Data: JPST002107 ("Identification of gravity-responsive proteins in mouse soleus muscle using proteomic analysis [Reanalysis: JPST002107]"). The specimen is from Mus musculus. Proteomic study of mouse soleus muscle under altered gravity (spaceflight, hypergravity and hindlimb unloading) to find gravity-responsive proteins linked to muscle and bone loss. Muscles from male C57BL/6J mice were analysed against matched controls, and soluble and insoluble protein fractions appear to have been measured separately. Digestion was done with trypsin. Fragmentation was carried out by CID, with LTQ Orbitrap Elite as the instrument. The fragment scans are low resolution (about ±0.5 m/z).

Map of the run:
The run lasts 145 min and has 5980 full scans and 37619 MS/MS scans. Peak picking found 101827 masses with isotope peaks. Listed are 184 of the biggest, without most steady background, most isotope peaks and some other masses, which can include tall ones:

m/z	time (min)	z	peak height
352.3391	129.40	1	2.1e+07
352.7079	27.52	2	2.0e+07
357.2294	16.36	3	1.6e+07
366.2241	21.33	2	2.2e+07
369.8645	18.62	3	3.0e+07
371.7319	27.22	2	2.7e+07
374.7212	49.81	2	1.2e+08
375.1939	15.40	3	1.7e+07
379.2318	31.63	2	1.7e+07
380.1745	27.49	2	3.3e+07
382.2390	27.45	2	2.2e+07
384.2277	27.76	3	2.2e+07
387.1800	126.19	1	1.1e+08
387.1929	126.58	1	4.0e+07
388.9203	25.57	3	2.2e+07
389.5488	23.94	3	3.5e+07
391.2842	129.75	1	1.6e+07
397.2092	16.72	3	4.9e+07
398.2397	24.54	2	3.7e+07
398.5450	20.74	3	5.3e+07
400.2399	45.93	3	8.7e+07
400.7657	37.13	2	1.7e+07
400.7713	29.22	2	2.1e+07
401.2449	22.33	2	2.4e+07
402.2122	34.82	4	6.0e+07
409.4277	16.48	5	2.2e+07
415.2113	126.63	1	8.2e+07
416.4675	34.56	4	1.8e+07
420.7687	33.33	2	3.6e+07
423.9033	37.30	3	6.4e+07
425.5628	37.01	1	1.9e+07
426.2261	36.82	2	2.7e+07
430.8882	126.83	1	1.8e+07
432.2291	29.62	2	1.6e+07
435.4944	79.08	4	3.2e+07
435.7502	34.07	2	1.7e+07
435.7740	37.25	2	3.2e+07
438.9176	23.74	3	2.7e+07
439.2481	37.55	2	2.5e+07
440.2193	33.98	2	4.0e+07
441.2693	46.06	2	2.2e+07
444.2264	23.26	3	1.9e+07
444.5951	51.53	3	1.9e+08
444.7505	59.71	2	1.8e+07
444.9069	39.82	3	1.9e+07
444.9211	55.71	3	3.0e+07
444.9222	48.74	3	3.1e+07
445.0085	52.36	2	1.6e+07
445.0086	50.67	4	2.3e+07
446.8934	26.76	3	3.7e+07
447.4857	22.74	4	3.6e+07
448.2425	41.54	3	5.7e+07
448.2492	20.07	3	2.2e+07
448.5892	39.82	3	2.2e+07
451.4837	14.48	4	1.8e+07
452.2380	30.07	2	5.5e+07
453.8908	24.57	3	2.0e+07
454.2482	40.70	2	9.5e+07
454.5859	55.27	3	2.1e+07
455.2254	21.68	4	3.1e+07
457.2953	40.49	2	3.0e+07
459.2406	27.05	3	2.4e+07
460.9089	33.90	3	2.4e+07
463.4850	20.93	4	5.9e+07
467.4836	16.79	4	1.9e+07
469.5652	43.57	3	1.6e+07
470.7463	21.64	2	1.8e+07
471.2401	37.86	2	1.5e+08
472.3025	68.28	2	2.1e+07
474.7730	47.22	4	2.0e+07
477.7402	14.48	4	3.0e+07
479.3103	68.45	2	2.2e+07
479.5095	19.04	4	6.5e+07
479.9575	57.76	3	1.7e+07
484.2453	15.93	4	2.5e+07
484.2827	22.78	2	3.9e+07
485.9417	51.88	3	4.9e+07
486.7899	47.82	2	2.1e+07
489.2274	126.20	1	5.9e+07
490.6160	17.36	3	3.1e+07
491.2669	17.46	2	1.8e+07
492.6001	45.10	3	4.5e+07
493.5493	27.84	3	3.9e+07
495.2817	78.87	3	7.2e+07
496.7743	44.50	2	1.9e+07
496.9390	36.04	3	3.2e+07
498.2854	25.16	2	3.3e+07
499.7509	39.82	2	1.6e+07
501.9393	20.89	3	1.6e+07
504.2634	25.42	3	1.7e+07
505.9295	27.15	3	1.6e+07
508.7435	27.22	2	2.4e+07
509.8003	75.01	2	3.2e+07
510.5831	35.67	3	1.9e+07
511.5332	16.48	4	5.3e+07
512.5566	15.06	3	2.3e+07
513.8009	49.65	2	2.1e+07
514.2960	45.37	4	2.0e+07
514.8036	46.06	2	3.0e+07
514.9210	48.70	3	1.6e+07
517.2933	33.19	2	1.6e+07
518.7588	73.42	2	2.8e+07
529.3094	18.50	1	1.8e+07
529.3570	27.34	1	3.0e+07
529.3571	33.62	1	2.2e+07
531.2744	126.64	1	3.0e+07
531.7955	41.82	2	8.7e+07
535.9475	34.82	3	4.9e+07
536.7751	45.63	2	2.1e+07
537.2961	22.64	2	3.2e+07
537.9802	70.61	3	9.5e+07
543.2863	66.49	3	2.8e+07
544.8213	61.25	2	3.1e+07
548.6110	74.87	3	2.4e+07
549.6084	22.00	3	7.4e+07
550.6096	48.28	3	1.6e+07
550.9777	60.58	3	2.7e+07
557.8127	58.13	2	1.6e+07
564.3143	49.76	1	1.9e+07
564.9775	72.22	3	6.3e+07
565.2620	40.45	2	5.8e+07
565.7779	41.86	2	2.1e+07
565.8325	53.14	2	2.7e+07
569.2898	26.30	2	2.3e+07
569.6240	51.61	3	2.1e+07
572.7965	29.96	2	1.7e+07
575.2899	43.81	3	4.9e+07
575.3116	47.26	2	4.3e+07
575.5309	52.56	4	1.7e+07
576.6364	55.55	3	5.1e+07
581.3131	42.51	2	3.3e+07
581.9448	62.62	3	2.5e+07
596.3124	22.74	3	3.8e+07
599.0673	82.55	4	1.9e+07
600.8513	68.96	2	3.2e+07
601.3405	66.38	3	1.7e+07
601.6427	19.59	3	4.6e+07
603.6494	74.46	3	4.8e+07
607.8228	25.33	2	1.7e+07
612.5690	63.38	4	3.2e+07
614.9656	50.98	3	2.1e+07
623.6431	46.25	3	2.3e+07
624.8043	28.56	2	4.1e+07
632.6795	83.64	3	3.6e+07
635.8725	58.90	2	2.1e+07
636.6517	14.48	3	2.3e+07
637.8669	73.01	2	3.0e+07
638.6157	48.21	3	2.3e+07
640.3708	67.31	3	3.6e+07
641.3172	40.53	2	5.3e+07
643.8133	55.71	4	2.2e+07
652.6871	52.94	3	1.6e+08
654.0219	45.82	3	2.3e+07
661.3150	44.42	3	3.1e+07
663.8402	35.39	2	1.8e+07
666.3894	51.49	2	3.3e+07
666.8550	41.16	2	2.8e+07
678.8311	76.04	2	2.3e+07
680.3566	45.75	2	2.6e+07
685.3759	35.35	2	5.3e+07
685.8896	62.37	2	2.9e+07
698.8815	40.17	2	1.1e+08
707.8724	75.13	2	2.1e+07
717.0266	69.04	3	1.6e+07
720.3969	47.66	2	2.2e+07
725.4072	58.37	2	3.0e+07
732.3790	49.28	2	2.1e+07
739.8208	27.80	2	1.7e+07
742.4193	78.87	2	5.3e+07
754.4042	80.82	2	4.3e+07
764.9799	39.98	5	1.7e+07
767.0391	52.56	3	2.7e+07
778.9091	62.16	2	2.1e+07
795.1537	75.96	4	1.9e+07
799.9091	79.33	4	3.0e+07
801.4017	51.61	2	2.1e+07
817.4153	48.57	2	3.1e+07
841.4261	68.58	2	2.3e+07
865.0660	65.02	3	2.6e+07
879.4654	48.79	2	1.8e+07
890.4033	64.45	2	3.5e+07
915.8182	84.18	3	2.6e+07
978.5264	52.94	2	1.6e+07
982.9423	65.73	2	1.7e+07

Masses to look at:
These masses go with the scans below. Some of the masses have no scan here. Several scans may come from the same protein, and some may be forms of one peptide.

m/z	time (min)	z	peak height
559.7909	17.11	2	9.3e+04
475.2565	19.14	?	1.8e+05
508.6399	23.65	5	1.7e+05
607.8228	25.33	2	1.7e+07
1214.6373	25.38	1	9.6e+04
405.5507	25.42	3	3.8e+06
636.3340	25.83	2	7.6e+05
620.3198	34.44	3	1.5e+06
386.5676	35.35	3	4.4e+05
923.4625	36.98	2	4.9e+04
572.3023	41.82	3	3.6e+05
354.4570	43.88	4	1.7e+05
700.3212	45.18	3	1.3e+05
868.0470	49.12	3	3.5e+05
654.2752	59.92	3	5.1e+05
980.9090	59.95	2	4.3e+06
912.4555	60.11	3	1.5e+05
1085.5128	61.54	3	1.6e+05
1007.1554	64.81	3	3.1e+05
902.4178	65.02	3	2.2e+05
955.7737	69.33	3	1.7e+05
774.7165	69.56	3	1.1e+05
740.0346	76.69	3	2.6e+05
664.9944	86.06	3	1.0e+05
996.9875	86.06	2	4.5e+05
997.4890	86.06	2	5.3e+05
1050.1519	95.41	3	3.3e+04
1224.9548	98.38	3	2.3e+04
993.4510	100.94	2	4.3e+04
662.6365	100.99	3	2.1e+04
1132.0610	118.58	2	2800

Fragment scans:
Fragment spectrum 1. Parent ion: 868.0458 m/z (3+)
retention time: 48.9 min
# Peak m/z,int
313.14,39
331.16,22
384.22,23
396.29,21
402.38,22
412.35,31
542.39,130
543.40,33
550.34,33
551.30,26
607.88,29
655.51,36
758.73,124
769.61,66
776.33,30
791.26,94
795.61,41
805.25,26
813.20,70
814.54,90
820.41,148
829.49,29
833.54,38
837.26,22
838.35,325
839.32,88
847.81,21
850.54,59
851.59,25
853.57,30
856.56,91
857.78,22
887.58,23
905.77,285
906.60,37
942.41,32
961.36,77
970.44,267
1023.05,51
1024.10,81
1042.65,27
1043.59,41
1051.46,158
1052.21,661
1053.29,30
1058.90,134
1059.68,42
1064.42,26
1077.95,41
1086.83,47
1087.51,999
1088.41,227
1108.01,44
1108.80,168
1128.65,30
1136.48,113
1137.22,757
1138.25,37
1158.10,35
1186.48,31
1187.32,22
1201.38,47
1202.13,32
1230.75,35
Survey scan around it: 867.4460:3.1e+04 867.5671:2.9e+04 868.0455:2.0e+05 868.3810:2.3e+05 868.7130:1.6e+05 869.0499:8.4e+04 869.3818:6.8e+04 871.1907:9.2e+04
Peptide candidates:
* GSSVVAYEGQSWHDYC(cam)FHC(cam)K(cam)K | unlikely, 10%
* GSSVVAYEGQSWHDYC(cam)FH(cam)C(cam)KK | unlikely, 10%
* GSSVVAYEGQSWH(cam)DYC(cam)FHC(cam)KK | unlikely, 5%
* GSSVVAYEGQSWHD(cam)YC(cam)FHC(cam)KK | unlikely, 5%
* anything else | likely, 70%
The fragments leave the site open.
Protein: Four and a half LIM domains protein 1 (Fhl1, P97447), if the peptide is right
Ion assignments (top candidate):
* 905.77 = y13++
* 1051.46 = y15++
* 820.41 = y19+++
* 542.39 = y11+++
* 791.26 = y18+++
* 769.61 = y10++
* 850.54 = b9+
* 313.14 = b4-H2O+
* 776.33 = y5+
* 851.59 = b9+ iso1
* 331.16 = b4+

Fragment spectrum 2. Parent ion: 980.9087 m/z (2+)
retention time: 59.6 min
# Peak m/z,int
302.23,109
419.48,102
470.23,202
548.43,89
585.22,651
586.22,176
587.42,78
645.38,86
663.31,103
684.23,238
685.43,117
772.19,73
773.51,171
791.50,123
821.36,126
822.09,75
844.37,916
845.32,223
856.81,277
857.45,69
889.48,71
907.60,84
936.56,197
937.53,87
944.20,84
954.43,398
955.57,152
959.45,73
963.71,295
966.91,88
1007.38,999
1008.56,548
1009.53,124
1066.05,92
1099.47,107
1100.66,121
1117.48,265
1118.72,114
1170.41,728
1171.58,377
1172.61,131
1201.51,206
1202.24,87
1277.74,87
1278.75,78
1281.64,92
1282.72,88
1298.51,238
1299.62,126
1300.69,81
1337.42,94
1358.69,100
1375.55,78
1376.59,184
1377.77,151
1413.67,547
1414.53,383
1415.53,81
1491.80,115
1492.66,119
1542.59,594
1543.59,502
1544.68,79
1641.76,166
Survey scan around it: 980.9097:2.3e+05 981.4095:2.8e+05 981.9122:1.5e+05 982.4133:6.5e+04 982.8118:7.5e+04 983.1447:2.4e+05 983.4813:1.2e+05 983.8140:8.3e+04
Peptide candidates:
* FTAVEDQYYC(cam)VDC(cam)YK | confident, 99%
Protein: Four and a half LIM domains protein 1 (Fhl1, P97447)
Ion assignments:
* 1007.38 = y7+
* 844.37 = y6+
* 1170.41 = y8+
* 585.22 = y4+
* 1542.59 = y11+
* 1008.56 = y7+ iso1
* 1413.67 = y10+
* 1543.59 = y11+ iso1
* 954.43 = b8+
* 1414.53 = y10+ iso1
* 1171.58 = y8+ iso1
* 856.81 = y13++
* 1117.48 = b9+
* 684.23 = y5+
* 1298.51 = y9+
* 845.32 = y6+ iso1
* 470.23 = y3+
* 1376.59 = b11+
* 586.22 = y4+ iso1
* 1641.76 = y12+
* 955.57 = b8+ iso1
* 1377.77 = b11+ iso1
* 1299.62 = y9+ iso1
* 821.36 = y12++
* 791.50 = b7+
* 302.23 = b3-H2O+
* 1099.47 = b9-H2O+
* 663.31 = b6+
* 645.38 = b6-H2O+
* 907.60 = y14++
* 772.19 = y11++

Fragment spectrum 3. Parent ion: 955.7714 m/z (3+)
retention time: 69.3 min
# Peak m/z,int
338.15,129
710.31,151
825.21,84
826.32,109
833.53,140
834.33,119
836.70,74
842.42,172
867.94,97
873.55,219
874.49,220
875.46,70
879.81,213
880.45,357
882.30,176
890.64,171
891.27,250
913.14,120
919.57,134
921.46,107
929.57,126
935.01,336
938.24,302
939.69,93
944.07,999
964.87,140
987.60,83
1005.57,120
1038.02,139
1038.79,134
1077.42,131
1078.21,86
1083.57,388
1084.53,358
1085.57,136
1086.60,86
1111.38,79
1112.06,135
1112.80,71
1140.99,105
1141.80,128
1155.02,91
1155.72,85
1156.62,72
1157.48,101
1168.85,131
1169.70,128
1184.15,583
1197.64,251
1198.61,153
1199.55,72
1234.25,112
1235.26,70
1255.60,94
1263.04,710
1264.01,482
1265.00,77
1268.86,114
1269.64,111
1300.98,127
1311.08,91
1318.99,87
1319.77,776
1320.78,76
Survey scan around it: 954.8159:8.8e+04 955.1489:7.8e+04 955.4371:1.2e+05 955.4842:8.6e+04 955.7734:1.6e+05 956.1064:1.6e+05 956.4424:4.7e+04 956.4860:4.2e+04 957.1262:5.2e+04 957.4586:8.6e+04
Peptide candidates:
* QVIGTGSFFPK(cm)GEDFYC(cam)VTC(cam)HETK | unlikely, 30%
* anything else | likely, 70%
Protein: Four and a half LIM domains protein 1 (Fhl1, P97447), if the peptide is right
Ion assignments:
* 1319.77 = y22++
* 1263.04 = y21++
* 1184.15 = y19++
* 880.45 = y22+++
* 1197.64 = y9+
* 874.49 = y7+
* 873.55 = b22+++
* 1198.61 = y9+ iso1
* 964.87 = y15++
* 1112.06 = y17++
* 919.57 = b9-H2O+
* 1155.72 = y18++
* 987.60 = b17-H2O++
* 875.46 = y7+ iso1

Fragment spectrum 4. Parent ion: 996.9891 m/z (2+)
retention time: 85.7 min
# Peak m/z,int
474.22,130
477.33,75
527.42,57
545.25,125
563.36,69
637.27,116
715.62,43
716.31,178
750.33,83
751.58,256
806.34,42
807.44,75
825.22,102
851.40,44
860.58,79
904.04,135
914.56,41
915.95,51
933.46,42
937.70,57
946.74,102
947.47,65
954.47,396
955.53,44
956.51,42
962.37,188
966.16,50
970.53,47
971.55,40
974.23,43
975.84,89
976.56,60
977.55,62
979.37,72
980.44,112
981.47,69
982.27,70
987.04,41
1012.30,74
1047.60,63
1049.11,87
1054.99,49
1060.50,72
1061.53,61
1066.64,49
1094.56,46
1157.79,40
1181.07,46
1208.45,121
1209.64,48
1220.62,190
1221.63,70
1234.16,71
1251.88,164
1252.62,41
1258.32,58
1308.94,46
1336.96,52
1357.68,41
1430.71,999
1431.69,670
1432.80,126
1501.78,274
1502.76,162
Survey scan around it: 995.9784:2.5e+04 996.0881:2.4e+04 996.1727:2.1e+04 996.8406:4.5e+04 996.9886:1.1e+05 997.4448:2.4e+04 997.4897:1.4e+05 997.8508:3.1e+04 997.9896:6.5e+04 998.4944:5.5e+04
Peptide candidates:
* SVSAFAPIC(cam)NPVLC(cam)SWGK | confident, 99%
Protein: S-formylglutathione hydrolase (Esd, Q9R0P3)
Ion assignments:
* 1430.71 = y12+
* 1431.69 = y12+ iso1
* 1501.78 = y13+
* 751.58 = y13++
* 1220.62 = y10+
* 716.31 = y12++
* 1502.76 = y13+ iso1
* 904.04 = y16++
* 474.22 = b5-H2O+
* 545.25 = b6-H2O+
* 637.27 = y5+
* 825.22 = y14++
* 750.33 = y6+
* 860.58 = y15++
* 477.33 = y4+
* 1060.50 = y9+
* 1221.63 = y10+ iso1
* 563.36 = b6+
* 1047.60 = b10+
* 1061.53 = y9+ iso1
* 933.46 = b9+

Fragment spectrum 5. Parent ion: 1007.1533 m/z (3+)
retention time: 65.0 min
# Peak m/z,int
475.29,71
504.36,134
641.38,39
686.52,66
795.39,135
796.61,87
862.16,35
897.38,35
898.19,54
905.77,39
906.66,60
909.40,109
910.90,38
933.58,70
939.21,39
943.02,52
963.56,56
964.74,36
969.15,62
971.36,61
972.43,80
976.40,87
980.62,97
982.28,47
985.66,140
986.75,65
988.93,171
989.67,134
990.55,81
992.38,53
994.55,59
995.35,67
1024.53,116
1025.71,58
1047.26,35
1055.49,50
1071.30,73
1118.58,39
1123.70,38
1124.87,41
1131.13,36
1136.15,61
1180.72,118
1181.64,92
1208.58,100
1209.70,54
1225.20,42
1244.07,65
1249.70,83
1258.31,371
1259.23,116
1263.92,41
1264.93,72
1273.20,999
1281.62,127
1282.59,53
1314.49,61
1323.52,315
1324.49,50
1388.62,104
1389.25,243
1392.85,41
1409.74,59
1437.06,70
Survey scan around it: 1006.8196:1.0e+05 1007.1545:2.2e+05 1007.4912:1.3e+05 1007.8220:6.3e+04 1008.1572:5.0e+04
Peptide candidates:
* NKMTPSGYTLDQC(cam)IQTGVDNPGHPFIK with an M+1 precursor | possible, 50%
* NKMTPSGYTLDQ(deam)C(cam)IQTGVDNPGHPFIK | unlikely, 25%
* NKMTPSGYTLDQC(cam)IQ(deam)TGVDNPGHPFIK | unlikely, 5%
* anything else | unlikely, 20%
Protein: Creatine kinase S-type, mitochondrial (Ckmt2, Q6P8J7)
Ion assignments (top candidate):
* 1258.31 = b23++
* 1323.52 = y24++
* 988.93 = b18-H2O++
* 795.39 = y7+
* 504.36 = y4+
* 1281.62 = y12+
* 1180.72 = y11+ or y21++
* 1024.53 = y9+
* 909.40 = y8+
* 1388.62 = y25++
* 1208.58 = b11+
* 980.62 = b9+
* 475.29 = b4+
* 1409.74 = y13+
* 1025.71 = y9+ iso1
* 1209.70 = b11+ iso1
* 1282.59 = y12+ iso1
* 1055.49 = b19++
* 1123.70 = y10+

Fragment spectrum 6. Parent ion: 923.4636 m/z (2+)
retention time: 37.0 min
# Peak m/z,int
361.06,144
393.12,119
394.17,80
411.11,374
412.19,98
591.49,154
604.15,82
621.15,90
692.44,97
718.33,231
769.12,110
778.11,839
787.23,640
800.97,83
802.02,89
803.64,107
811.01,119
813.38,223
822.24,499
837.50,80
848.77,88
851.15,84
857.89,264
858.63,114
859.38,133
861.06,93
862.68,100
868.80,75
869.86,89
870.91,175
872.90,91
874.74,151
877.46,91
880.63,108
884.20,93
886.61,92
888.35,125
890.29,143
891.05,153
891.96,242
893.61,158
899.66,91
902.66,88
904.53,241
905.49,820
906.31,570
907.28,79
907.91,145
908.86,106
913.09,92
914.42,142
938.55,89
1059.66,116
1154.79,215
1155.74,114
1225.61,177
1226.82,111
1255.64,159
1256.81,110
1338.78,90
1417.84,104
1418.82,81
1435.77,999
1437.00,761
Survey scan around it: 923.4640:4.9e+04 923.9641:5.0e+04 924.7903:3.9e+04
Peptide candidates:
* C(cam)LHPLASETFVSK(cam)DGK | possible, 50%
* C(cam)LHPLASETFVSKD(cam)GK | unlikely, 15%
* anything else | unlikely, 35%
The fragments leave the site open.
Protein: Four and a half LIM domains protein 1 (Fhl1, P97447), if the peptide is right
Ion assignments (top candidate):
* 1435.77 = y13+
* 778.11 = y14-H2O++
* 787.23 = y14++
* 822.24 = b14++
* 411.11 = b3+
* 1154.79 = y10+
* 1225.61 = y11+
* 1255.64 = b11+
* 591.49 = y5+
* 914.42 = parent-H2O++
* 393.12 = b3-H2O+
* 1155.74 = y10+ iso1
* 1256.81 = b11+ iso1
* 1417.84 = y13-H2O+
* 412.19 = b3+ iso1
* 692.44 = b6+
* 1338.78 = y12+
* 621.15 = b5+
* 938.55 = y8+
* 1418.82 = y13-H2O+ iso1
* 837.50 = y7+

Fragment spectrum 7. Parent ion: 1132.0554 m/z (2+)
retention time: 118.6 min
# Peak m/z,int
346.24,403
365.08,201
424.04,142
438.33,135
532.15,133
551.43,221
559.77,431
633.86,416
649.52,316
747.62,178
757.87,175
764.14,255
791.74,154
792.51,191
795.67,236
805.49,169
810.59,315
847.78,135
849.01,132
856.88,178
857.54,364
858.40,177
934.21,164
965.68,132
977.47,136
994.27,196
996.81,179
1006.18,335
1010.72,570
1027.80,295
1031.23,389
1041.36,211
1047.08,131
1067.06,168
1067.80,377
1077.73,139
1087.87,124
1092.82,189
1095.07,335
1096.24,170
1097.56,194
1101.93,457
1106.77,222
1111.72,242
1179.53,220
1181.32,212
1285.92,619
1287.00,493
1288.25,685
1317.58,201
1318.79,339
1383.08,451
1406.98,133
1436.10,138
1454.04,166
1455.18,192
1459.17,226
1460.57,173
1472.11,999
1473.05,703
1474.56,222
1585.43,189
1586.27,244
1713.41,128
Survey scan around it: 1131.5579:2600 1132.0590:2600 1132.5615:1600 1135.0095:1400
Peptide candidates:
* (carb)-SFSADQIADFKEAFLLFDR | probable, 85%
* anything else | unlikely, 15%
Protein: a variant or close relative of Myosin light chain 1/3, skeletal muscle isoform (Myl1, P05977)
Ion assignments:
* 1472.11 = y12+
* 1473.05 = y12+ iso1
* 1285.92 = y10+
* 1010.72 = y8+
* 1287.00 = y10+ iso1
* 810.59 = y6+
* 551.43 = b5+
* 792.51 = b7+
* 1454.04 = b13+ or y12-H2O+

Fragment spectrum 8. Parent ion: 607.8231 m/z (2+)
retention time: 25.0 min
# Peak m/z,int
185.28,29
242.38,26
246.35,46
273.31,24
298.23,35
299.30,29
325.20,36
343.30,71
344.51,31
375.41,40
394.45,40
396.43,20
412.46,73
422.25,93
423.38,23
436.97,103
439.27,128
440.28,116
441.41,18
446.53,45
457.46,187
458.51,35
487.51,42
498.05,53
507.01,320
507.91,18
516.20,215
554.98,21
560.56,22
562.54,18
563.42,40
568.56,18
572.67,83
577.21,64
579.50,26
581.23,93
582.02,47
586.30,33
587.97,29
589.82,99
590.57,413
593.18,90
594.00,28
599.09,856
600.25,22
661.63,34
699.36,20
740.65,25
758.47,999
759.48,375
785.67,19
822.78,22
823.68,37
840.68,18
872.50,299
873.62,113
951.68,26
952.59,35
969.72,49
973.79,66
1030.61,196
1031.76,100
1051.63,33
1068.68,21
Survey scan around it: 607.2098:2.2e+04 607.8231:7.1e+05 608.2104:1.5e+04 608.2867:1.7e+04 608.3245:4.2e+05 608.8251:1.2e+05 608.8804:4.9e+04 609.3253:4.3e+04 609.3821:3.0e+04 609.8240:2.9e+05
Peptide candidates:
* ALGTNPTNAEVK | confident, 99%
Protein: Myosin light chain 1/3, skeletal muscle isoform (Myl1, P05977)
Ion assignments:
* 758.47 = y7+
* 599.09 = parent-H2O++
* 759.48 = y7+ iso1
* 507.01 = y10-H2O++
* 872.50 = y8+
* 516.20 = y10++
* 1030.61 = y10+
* 457.46 = b5+
* 439.27 = b5-H2O+
* 873.62 = y8+ iso1
* 436.97 = y8++
* 1031.76 = y10+ iso1
* 572.67 = y11++
* 343.30 = b4+
* 246.35 = y2+
* 487.51 = y9++
* 375.41 = y3+
* 325.20 = b4-H2O+
* 458.51 = b5+ iso1
* 952.59 = b10-NH3+
* 1051.63 = b11-NH3+
* 185.28 = b2+
* 951.68 = b10-H2O+
* 242.38 = b3+
* 1068.68 = b11+

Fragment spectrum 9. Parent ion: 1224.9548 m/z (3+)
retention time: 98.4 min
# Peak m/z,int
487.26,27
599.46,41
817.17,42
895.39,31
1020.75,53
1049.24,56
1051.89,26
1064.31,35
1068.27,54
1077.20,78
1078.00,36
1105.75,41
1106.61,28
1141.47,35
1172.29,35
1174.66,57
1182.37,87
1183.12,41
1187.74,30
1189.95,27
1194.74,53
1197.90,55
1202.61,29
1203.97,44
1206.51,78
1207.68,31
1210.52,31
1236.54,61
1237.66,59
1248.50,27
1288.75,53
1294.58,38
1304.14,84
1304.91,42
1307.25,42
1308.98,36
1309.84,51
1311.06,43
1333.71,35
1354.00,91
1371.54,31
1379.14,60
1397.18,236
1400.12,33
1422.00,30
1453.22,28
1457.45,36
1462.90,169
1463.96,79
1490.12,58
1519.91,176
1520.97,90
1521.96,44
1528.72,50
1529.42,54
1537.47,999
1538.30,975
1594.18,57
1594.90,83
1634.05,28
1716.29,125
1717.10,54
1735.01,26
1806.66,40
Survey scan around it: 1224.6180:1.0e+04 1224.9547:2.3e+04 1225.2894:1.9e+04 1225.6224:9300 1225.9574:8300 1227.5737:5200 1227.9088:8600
Peptide candidates:
* IQDEIPALSVSRPQ(deam)TGLSFLGPEPEDLEDLYSR | unlikely, 20%
* IQDEIPALSVSRPQTGLSFLGPEPEDLEDLYSR with an M+1 precursor | unlikely, 20%
* anything else | possible, 60%
Protein: 26S proteasome regulatory subunit 6B (Psmc4, P54775), if the peptide is right
Ion assignments (top candidate):
* 1537.47 = y28++
* 1397.18 = y25++
* 1519.91 = y13+
* 1462.90 = y12+
* 1716.29 = y31++
* 1354.00 = y24++
* 1520.97 = y13+ iso1
* 1304.14 = y23++
* 1463.96 = y12+ iso1
* 1309.84 = b12+
* 817.17 = y14++
* 599.46 = b5+

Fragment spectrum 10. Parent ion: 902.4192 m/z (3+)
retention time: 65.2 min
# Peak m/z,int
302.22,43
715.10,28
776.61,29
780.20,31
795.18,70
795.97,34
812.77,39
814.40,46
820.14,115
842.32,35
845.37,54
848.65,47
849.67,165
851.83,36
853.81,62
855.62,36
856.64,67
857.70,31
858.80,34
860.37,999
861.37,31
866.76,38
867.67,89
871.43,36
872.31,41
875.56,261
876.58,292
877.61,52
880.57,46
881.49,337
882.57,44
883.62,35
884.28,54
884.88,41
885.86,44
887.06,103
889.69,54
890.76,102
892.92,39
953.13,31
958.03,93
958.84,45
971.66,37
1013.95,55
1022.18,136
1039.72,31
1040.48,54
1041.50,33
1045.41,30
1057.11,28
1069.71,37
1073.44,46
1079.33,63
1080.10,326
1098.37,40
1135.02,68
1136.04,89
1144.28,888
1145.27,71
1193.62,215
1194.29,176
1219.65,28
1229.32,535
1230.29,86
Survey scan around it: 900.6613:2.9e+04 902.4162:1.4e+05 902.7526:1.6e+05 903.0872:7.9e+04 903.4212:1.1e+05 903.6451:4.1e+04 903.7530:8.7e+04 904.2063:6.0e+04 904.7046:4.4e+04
Peptide candidates:
* FTAVEDQYYC(cam)VDC(cam)YK(cam)NFVAKK | unlikely, 30%
* FTAVEDQYYC(cam)VDC(cam)YKNFVAK(cam)K | unlikely, 25%
* FTAVEDQYYC(cam)VD(cam)C(cam)YKNFVAKK | unlikely, 10%
* anything else | unlikely, 35%
The fragments leave the site open.
Protein: Four and a half LIM domains protein 1 (Fhl1, P97447), if the peptide is right
Ion assignments (top candidate):
* 1144.28 = y17++
* 1229.32 = y19++
* 876.58 = y13++
* 1193.62 = y18++
* 1022.18 = y15++
* 820.14 = y19+++
* 958.03 = y14++
* 867.67 = y13-H2O++
* 302.22 = b3-H2O+
* 715.10 = y11++

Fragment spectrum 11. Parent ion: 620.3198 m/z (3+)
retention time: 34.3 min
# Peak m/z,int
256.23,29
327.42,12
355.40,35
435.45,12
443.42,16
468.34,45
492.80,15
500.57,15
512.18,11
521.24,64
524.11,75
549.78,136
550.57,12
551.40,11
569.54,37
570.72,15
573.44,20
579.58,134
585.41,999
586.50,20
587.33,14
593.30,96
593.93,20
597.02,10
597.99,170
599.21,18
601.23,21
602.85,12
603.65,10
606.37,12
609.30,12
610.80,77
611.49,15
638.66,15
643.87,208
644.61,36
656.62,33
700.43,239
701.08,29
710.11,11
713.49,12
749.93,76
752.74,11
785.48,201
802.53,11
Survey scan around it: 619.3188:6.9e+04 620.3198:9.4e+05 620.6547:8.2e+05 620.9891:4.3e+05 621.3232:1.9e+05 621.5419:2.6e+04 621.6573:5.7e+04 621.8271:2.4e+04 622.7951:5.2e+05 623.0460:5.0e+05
Peptide candidates:
* AIAVLTSGGDAQGM(cam)NAAVR | unlikely, 25%
* AIAVLTSGGD(cam)AQGMNAAVR | unlikely, 10%
* anything else | likely, 65%
The fragments leave the site open.
Protein: ATP-dependent 6-phosphofructokinase, muscle type (Pfkm, P47857), if the peptide is right
Ion assignments (top candidate):
* 700.43 = y6-H2O+
* 593.30 = y12-H2O++
* 468.34 = b5+
* 569.54 = b6+
* 355.40 = b4+
* 570.72 = b6+ iso1

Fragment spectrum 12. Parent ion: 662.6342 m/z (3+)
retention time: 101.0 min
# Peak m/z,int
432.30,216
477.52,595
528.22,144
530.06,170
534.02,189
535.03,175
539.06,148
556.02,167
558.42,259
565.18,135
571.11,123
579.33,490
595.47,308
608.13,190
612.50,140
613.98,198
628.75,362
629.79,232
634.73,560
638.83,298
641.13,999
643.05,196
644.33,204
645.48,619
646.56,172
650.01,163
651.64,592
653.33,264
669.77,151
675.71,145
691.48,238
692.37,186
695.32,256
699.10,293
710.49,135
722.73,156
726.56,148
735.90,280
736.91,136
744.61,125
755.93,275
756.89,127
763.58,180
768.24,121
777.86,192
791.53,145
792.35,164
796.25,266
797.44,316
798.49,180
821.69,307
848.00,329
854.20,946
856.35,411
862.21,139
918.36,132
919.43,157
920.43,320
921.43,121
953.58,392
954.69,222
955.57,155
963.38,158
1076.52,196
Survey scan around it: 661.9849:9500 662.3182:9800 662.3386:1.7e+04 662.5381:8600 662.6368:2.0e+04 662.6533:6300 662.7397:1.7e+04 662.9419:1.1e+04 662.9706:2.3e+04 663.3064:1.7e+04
Peptide candidates:
* C(cam)DLSNEEDILSMFSAVR | confident, 99%
Protein: Dehydrogenase/reductase SDR family member 11 (Dhrs11, Q3U0B3)
Ion assignments:
* 634.73 = y11++
* 579.33 = y5+
* 856.35 = y15++
* 797.44 = y7+
* 595.47 = b10++
* 821.69 = b14++
* 638.83 = b11++
* 699.10 = y12++
* 755.93 = y13++
* 432.30 = y4+
* 1076.52 = b9+
* 777.86 = b13++
* 798.49 = y7+ iso1
* 963.38 = b8+
* 539.06 = b9++
* 710.49 = y6+

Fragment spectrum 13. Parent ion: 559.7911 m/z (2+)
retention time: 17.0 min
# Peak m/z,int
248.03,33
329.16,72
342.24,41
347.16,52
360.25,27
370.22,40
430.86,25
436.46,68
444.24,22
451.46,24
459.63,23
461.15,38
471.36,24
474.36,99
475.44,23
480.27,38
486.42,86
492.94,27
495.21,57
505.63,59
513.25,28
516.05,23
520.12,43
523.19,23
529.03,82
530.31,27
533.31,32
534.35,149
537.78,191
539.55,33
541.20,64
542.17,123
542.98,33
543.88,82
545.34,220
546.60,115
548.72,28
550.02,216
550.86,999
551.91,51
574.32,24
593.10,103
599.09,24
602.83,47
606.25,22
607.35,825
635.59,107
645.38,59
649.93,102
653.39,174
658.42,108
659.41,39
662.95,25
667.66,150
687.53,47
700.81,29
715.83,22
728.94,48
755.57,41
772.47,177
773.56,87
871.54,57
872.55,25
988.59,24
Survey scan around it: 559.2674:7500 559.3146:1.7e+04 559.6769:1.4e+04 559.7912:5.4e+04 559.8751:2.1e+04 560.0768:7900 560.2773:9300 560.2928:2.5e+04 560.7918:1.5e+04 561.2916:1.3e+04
Peptide candidates:
* C(cam)SVNLANK(cam)R | likely, 75%
* anything else | unlikely, 25%
Protein: Four and a half LIM domains protein 1 (Fhl1, P97447), if the peptide is right
Ion assignments:
* 550.86 = parent-H2O++
* 545.34 = y4+
* 772.47 = y6+
* 658.42 = y5+
* 474.36 = y3+
* 773.56 = y6+ iso1
* 329.16 = b3-H2O+
* 645.38 = b6+
* 871.54 = y7+
* 347.16 = b3+
* 342.24 = y2-H2O+
* 659.41 = y5+ iso1
* 461.15 = b4+
* 248.03 = b2+
* 360.25 = y2+
* 872.55 = y7+ iso1
* 574.32 = b5+
* 475.44 = y3+ iso1
* 444.24 = b4-NH3+

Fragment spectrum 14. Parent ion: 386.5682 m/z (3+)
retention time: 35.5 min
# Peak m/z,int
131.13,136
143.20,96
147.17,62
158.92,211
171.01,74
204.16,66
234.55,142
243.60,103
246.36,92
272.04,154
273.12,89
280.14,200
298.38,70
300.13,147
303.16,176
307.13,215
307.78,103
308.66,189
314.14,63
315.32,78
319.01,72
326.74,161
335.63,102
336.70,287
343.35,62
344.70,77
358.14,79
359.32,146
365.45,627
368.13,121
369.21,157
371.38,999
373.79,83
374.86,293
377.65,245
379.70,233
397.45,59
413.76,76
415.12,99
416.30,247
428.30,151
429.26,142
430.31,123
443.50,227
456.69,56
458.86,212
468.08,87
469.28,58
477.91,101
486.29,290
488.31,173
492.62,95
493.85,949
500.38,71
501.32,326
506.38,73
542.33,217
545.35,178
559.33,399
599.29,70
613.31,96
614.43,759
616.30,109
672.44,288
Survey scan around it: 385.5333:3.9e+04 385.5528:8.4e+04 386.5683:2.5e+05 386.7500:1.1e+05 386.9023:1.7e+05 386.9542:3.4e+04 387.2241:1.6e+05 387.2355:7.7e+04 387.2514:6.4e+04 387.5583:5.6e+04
Peptide candidates:
* (ac)-LC(cam)VAGAKLKR | likely, 70%
* anything else | unlikely, 30%
Protein: Homeobox protein cut-like 1 (Cux1, P53564), if the peptide is right
Ion assignments:
* 614.43 = b6+
* 486.29 = b4+
* 672.44 = y6+
* 336.70 = y6++
* 416.30 = y3+
* 303.16 = y2+
* 428.30 = b8++
* 307.78 = b6++
* 415.12 = b3+

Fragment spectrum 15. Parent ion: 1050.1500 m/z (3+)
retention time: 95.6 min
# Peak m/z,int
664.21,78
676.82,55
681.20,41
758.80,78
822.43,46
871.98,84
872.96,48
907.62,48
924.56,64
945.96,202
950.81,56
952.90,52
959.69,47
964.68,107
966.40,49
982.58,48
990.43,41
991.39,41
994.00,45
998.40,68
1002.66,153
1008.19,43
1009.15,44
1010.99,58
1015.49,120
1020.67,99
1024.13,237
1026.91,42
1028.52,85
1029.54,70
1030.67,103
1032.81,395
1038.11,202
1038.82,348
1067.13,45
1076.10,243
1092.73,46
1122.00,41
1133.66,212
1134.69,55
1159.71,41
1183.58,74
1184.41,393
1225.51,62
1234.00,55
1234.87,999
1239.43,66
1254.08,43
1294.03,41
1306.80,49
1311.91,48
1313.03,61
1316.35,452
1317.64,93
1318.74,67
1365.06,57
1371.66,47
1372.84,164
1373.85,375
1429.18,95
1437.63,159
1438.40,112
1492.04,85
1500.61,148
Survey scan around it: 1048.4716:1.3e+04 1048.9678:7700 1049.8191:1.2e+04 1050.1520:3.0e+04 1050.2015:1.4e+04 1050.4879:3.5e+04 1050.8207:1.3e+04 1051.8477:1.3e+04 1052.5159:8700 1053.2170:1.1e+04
Peptide candidates:
* C(cam)NENYTTDFIFN(deam)LYSEEGKGIFDSRK | likely, 75%
* anything else | unlikely, 25%
Protein: ATP-dependent 6-phosphofructokinase, muscle type (Pfkm, P47857), if the peptide is right
Ion assignments:
* 1234.87 = y21++
* 1316.35 = y22++
* 1184.41 = y20++
* 1076.10 = y18++
* 1133.66 = y19++
* 945.96 = y16++
* 1437.63 = y24++
* 1002.66 = y17++
* 664.21 = b5-NH3+
* 998.40 = b8+
* 822.43 = y7+
* 681.20 = b5+

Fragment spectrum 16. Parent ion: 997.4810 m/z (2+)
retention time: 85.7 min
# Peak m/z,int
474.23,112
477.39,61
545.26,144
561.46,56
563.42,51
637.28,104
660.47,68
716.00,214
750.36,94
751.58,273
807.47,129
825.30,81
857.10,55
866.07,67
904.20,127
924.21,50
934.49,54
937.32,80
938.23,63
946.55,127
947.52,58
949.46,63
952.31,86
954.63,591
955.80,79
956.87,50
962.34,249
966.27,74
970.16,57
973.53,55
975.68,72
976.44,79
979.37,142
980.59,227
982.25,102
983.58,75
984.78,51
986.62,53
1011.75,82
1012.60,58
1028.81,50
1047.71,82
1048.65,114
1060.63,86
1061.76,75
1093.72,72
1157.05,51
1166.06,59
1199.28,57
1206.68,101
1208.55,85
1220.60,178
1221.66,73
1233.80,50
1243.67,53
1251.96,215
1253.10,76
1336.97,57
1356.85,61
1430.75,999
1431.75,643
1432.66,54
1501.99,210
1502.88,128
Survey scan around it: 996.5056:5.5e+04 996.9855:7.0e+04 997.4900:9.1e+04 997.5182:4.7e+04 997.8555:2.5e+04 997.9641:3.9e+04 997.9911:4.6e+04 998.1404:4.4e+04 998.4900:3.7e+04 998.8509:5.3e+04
Peptide candidates:
* SVSAFAPIC(cam)NPVLC(cam)SWGK with an M+1 precursor | unlikely, 35%
* SVSAFAPIC(cam)N(deam)PVLC(cam)SWGK | unlikely, 25%
* anything else | possible, 40%
The 1 Da shift has two readings: isotope or deamidation.
Protein: S-formylglutathione hydrolase (Esd, Q9R0P3), if the peptide is right
Ion assignments (top candidate):
* 1430.75 = y12+
* 1431.75 = y12+ iso1
* 751.58 = y13++
* 716.00 = y12++
* 1220.60 = y10+
* 545.26 = b6-H2O+
* 946.55 = y8+
* 904.20 = y16++
* 474.23 = b5-H2O+
* 637.28 = y5+
* 750.36 = y6+
* 1060.63 = y9+
* 825.30 = y14++
* 1221.66 = y10+ iso1
* 660.47 = b7+
* 477.39 = y4+
* 1356.85 = b13+
* 947.52 = y8+ iso1
* 1243.67 = b12+
* 563.42 = b6+

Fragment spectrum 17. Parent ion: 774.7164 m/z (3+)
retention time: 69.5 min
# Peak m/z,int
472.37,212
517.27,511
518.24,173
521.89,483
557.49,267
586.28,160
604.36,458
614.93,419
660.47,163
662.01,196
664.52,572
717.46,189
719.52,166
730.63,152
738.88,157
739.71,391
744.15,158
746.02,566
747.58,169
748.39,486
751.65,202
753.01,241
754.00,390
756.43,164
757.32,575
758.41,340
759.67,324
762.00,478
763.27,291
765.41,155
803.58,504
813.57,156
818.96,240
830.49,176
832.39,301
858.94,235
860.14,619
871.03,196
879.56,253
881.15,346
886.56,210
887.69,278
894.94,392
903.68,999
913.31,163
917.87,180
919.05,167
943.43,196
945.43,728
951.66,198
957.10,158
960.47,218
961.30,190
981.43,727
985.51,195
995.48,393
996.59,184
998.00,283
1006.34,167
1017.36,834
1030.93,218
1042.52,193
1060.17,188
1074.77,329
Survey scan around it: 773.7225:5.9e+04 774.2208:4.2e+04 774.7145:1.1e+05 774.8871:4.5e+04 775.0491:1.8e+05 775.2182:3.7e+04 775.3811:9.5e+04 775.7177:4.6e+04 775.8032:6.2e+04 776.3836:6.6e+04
Peptide candidates: unassigned

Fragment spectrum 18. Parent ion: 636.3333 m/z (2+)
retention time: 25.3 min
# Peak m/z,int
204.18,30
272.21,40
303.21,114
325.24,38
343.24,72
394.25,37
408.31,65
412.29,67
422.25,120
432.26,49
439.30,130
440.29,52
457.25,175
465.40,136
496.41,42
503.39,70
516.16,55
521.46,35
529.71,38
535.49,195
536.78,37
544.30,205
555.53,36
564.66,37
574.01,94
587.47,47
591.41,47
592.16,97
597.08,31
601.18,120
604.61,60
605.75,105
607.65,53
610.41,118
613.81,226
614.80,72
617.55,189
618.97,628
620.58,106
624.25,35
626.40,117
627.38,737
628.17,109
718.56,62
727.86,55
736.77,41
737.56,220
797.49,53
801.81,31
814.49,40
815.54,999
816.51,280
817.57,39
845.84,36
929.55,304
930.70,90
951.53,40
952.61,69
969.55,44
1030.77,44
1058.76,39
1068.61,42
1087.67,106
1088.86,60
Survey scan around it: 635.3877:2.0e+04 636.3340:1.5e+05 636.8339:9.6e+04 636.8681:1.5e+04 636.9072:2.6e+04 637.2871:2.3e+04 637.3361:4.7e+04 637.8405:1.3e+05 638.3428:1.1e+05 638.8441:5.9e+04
Peptide candidates: unidentified

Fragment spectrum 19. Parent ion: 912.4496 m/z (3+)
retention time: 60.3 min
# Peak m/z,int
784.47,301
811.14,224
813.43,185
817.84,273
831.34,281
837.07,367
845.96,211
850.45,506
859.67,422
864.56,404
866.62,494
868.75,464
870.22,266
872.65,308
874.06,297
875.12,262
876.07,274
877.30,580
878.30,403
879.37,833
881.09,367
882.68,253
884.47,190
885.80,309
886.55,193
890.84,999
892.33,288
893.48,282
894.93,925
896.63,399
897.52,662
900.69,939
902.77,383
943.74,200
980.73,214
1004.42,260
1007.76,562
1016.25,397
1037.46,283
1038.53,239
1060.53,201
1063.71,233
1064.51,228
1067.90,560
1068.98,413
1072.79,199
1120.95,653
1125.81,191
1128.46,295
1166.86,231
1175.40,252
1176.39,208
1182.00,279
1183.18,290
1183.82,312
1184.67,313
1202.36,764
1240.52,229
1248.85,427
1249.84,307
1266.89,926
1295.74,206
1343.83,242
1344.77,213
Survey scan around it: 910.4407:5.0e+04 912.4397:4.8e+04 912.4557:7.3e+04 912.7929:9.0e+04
Peptide candidates:
* VREVFGSGTAC(cam)Q(deam)VC(cam)PVHQILYEGK | likely, 70%
* VREVFGSGTAC(cam)QVC(cam)PVHQ(deam)ILYEGK | unlikely, 10%
* anything else | unlikely, 20%
The fragments leave the site open.
Protein: Branched-chain-amino-acid aminotransferase, mitochondrial (Bcat2, O35855), if the peptide is right
Ion assignments (top candidate):
* 1266.89 = b22++
* 1202.36 = b21++
* 1120.95 = b20++
* 1007.76 = b18++
* 850.45 = y7+
* 866.62 = y14++
* 1183.82 = y10+
* 1004.42 = b10+
* 1343.83 = y11+
* 1240.52 = y22++
* 1344.77 = y11+ iso1
* 943.74 = b17++ or y16-H2O++

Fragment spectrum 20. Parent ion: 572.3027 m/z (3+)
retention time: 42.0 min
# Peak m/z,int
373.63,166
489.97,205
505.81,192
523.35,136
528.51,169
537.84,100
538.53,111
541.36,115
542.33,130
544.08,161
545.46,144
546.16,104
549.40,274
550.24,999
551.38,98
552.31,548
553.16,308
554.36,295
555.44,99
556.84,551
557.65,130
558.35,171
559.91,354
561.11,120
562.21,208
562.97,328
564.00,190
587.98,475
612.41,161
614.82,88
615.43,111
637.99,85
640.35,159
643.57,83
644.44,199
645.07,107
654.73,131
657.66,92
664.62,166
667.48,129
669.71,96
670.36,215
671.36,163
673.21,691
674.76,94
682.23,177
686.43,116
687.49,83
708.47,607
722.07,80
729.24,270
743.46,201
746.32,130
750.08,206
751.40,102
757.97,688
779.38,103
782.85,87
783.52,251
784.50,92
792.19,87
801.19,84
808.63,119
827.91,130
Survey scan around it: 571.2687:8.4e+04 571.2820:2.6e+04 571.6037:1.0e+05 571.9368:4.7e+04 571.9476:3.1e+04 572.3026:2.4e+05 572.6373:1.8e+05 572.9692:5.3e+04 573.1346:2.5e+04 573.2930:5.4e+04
Peptide candidates:
* VTVAGLAGK(cam)DPVQC(cam)SR | possible, 50%
* VTVAGLAGKD(cam)PVQC(cam)SR | unlikely, 20%
* anything else | unlikely, 30%
The fragments leave the site open.
Protein: Parkinson disease protein 7 homolog (Park7, Q99LX0), if the peptide is right
Ion assignments (top candidate):
* 550.24 = y4+
* 673.21 = y12++
* 757.97 = y14++
* 708.47 = y13++
* 552.31 = y9++
* 587.98 = y10++
* 644.44 = y11++
* 612.41 = b7+
* 746.32 = y6+
* 808.63 = y15++
* 541.36 = b6+
* 551.38 = y4+ iso1

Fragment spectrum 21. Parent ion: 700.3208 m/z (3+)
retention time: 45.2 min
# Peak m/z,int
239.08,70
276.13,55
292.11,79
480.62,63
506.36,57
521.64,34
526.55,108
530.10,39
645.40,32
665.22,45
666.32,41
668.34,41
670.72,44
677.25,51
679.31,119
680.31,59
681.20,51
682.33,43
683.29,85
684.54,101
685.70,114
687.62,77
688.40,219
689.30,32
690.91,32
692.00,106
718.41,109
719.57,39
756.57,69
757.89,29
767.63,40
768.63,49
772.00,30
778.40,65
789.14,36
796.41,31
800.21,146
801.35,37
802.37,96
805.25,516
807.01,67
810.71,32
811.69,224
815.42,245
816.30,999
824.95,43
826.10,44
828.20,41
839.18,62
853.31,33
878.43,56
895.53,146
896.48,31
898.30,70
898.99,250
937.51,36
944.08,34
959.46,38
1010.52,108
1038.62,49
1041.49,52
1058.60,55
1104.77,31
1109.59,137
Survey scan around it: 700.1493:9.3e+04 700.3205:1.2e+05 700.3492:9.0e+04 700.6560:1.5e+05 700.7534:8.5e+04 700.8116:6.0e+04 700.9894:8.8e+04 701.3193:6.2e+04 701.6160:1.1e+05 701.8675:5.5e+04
Peptide candidates:
* (cam)-FVFHNEQVYC(cam)PDC(cam)AKK | possible, 60%
* anything else | possible, 40%
Protein: Four and a half LIM domains protein 1 (Fhl1, P97447), if the peptide is right
Ion assignments:
* 816.30 = y13-H2O++ or y13-NH3++
* 718.41 = y6+
* 756.57 = y12++
* 506.36 = y4+
* 878.43 = y7+
* 1058.60 = b8+
* 276.13 = a2+
* 1041.49 = y8+
* 824.95 = y13++
* 719.57 = y6+ iso1
* 959.46 = b7+

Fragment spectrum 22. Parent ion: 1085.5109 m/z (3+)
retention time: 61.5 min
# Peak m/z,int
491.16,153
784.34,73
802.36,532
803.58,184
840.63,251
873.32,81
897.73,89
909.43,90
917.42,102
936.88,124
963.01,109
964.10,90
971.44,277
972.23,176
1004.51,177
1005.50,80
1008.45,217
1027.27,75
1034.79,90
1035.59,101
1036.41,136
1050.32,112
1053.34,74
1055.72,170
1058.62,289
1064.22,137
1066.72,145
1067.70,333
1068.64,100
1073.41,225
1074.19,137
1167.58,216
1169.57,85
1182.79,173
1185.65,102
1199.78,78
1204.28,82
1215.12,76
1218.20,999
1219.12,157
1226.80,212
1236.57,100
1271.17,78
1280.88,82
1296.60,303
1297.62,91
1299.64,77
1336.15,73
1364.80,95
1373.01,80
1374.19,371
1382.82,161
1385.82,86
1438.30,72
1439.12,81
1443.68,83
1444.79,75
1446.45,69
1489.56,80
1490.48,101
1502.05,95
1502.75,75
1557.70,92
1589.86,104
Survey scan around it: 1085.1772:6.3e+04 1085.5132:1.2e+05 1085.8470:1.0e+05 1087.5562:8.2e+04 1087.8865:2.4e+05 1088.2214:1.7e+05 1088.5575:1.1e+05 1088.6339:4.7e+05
Peptide candidates:
* QFSANDKVYTVEKADNFEYSDPVDGSISK with an M+1 precursor | probable, 85%
* anything else | unlikely, 15%
Protein: Phosphoglucomutase-1 (Pgm1, Q9D0F9)
Ion assignments:
* 802.36 = y8+
* 1296.60 = y12+
* 1167.58 = y11+
* 1226.80 = b21++
* 1004.51 = y10+
* 1182.79 = y21++
* 491.16 = y5+
* 936.88 = y17++
* 917.42 = y9+
* 1236.57 = b11-NH3+
* 1557.70 = y14+
* 1297.62 = y12+ iso1
* 1443.68 = y13+
* 1005.50 = y10+ iso1
* 1373.01 = b24-H2O++
* 1444.79 = y13+ iso1
* 1053.34 = b9+
* 784.34 = y8-H2O+
* 1446.45 = y26++

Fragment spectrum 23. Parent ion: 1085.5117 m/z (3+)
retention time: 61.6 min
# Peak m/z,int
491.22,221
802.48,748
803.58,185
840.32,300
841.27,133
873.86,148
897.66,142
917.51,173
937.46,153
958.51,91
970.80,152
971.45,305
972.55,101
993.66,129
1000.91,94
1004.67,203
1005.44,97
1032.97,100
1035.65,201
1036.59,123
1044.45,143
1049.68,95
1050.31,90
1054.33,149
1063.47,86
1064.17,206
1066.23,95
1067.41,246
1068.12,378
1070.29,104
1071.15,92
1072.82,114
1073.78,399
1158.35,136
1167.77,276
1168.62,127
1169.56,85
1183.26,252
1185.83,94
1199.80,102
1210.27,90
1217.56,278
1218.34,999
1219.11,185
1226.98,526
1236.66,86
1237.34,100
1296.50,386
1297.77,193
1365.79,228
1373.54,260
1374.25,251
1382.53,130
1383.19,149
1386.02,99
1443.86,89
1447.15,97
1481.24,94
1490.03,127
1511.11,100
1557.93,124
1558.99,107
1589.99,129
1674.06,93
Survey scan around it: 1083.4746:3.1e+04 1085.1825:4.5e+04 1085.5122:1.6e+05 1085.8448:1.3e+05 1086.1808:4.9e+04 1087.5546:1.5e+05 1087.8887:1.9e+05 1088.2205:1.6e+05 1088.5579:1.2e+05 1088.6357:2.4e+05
Peptide candidates:
* QFSAN(deam)DKVYTVEKADNFEYSDPVDGSISK | possible, 50%
* Q(deam)FSANDKVYTVEKADNFEYSDPVDGSISK | unlikely, 20%
* anything else | unlikely, 30%
The fragments leave the site open.
Protein: Phosphoglucomutase-1 (Pgm1, Q9D0F9), if the peptide is right
Ion assignments (top candidate):
* 1218.34 = b21-H2O++
* 802.48 = y8+
* 1226.98 = b21++
* 1296.50 = y12+ or y23++
* 971.45 = b17-H2O++ or b17-NH3++
* 1167.77 = y11+
* 491.22 = y5+
* 1004.67 = y10+
* 1035.65 = b18-H2O++
* 803.58 = y8+ iso1
* 917.51 = y9+
* 1054.33 = b9+
* 1044.45 = b18++
* 897.66 = b16-H2O++
* 1382.53 = b24++
* 1168.62 = y11+ iso1
* 1557.93 = y14+
* 1558.99 = y14+ iso1
* 1511.11 = b27++
* 1447.15 = y26++
* 1000.91 = y18++
* 1443.86 = y13+
* 1236.66 = b11-H2O+

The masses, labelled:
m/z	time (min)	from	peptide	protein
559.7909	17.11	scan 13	C(cam)SVNLANK(cam)R (uncertain)	Fhl1, if the peptide is right
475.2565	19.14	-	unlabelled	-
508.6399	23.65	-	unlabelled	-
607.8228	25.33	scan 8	ALGTNPTNAEVK	Myl1
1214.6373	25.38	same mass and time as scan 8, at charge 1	ALGTNPTNAEVK	Myl1
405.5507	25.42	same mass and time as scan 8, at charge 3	ALGTNPTNAEVK	Myl1
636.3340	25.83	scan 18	unlabelled	-
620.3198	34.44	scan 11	AIAVLTSGGDAQGM(cam)NAAVR (only a guess)	Pfkm, if the peptide is right
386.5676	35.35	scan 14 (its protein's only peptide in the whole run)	(ac)-LC(cam)VAGAKLKR (uncertain)	Cux1, if the peptide is right (rests on one peptide)
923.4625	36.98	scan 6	C(cam)LHPLASETFVSK(cam)DGK (uncertain)	Fhl1, if the peptide is right
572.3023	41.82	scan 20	VTVAGLAGK(cam)DPVQC(cam)SR (uncertain)	Park7, if the peptide is right
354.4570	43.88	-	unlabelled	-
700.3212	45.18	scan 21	(cam)-FVFHNEQVYC(cam)PDC(cam)AKK (uncertain)	Fhl1, if the peptide is right
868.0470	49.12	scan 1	GSSVVAYEGQSWHDYC(cam)FHC(cam)K(cam)K (only a guess)	Fhl1, if the peptide is right
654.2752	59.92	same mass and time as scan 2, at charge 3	FTAVEDQYYC(cam)VDC(cam)YK	Fhl1
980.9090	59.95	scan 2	FTAVEDQYYC(cam)VDC(cam)YK	Fhl1
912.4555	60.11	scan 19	VREVFGSGTAC(cam)Q(deam)VC(cam)PVHQILYEGK (uncertain)	Bcat2, if the peptide is right
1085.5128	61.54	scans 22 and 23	QFSANDKVYTVEKADNFEYSDPVDGSISK with an M+1 precursor	Pgm1
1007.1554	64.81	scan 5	NKMTPSGYTLDQC(cam)IQTGVDNPGHPFIK with an M+1 precursor (modification uncertain)	Ckmt2
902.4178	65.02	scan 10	FTAVEDQYYC(cam)VDC(cam)YK(cam)NFVAKK (only a guess)	Fhl1, if the peptide is right
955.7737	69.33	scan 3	QVIGTGSFFPK(cm)GEDFYC(cam)VTC(cam)HETK (only a guess)	Fhl1, if the peptide is right
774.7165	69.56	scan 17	unlabelled	-
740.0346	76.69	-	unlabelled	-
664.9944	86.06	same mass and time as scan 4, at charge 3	SVSAFAPIC(cam)NPVLC(cam)SWGK	Esd
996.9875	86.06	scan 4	SVSAFAPIC(cam)NPVLC(cam)SWGK	Esd
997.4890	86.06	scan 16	SVSAFAPIC(cam)NPVLC(cam)SWGK with an M+1 precursor (only a guess)	Esd, if the peptide is right
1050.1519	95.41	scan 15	C(cam)NENYTTDFIFN(deam)LYSEEGKGIFDSRK (uncertain)	Pfkm, if the peptide is right
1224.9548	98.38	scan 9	IQDEIPALSVSRPQ(deam)TGLSFLGPEPEDLEDLYSR (only a guess)	Psmc4, if the peptide is right
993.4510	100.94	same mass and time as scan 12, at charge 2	C(cam)DLSNEEDILSMFSAVR	Dhrs11
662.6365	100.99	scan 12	C(cam)DLSNEEDILSMFSAVR	Dhrs11
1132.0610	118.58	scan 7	(carb)-SFSADQIADFKEAFLLFDR	a variant or close relative of Myl1

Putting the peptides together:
- Scans 7 and 8: 2 peptides of Myosin light chain 1/3, skeletal muscle isoform (Myl1, P05977) or of its close relatives.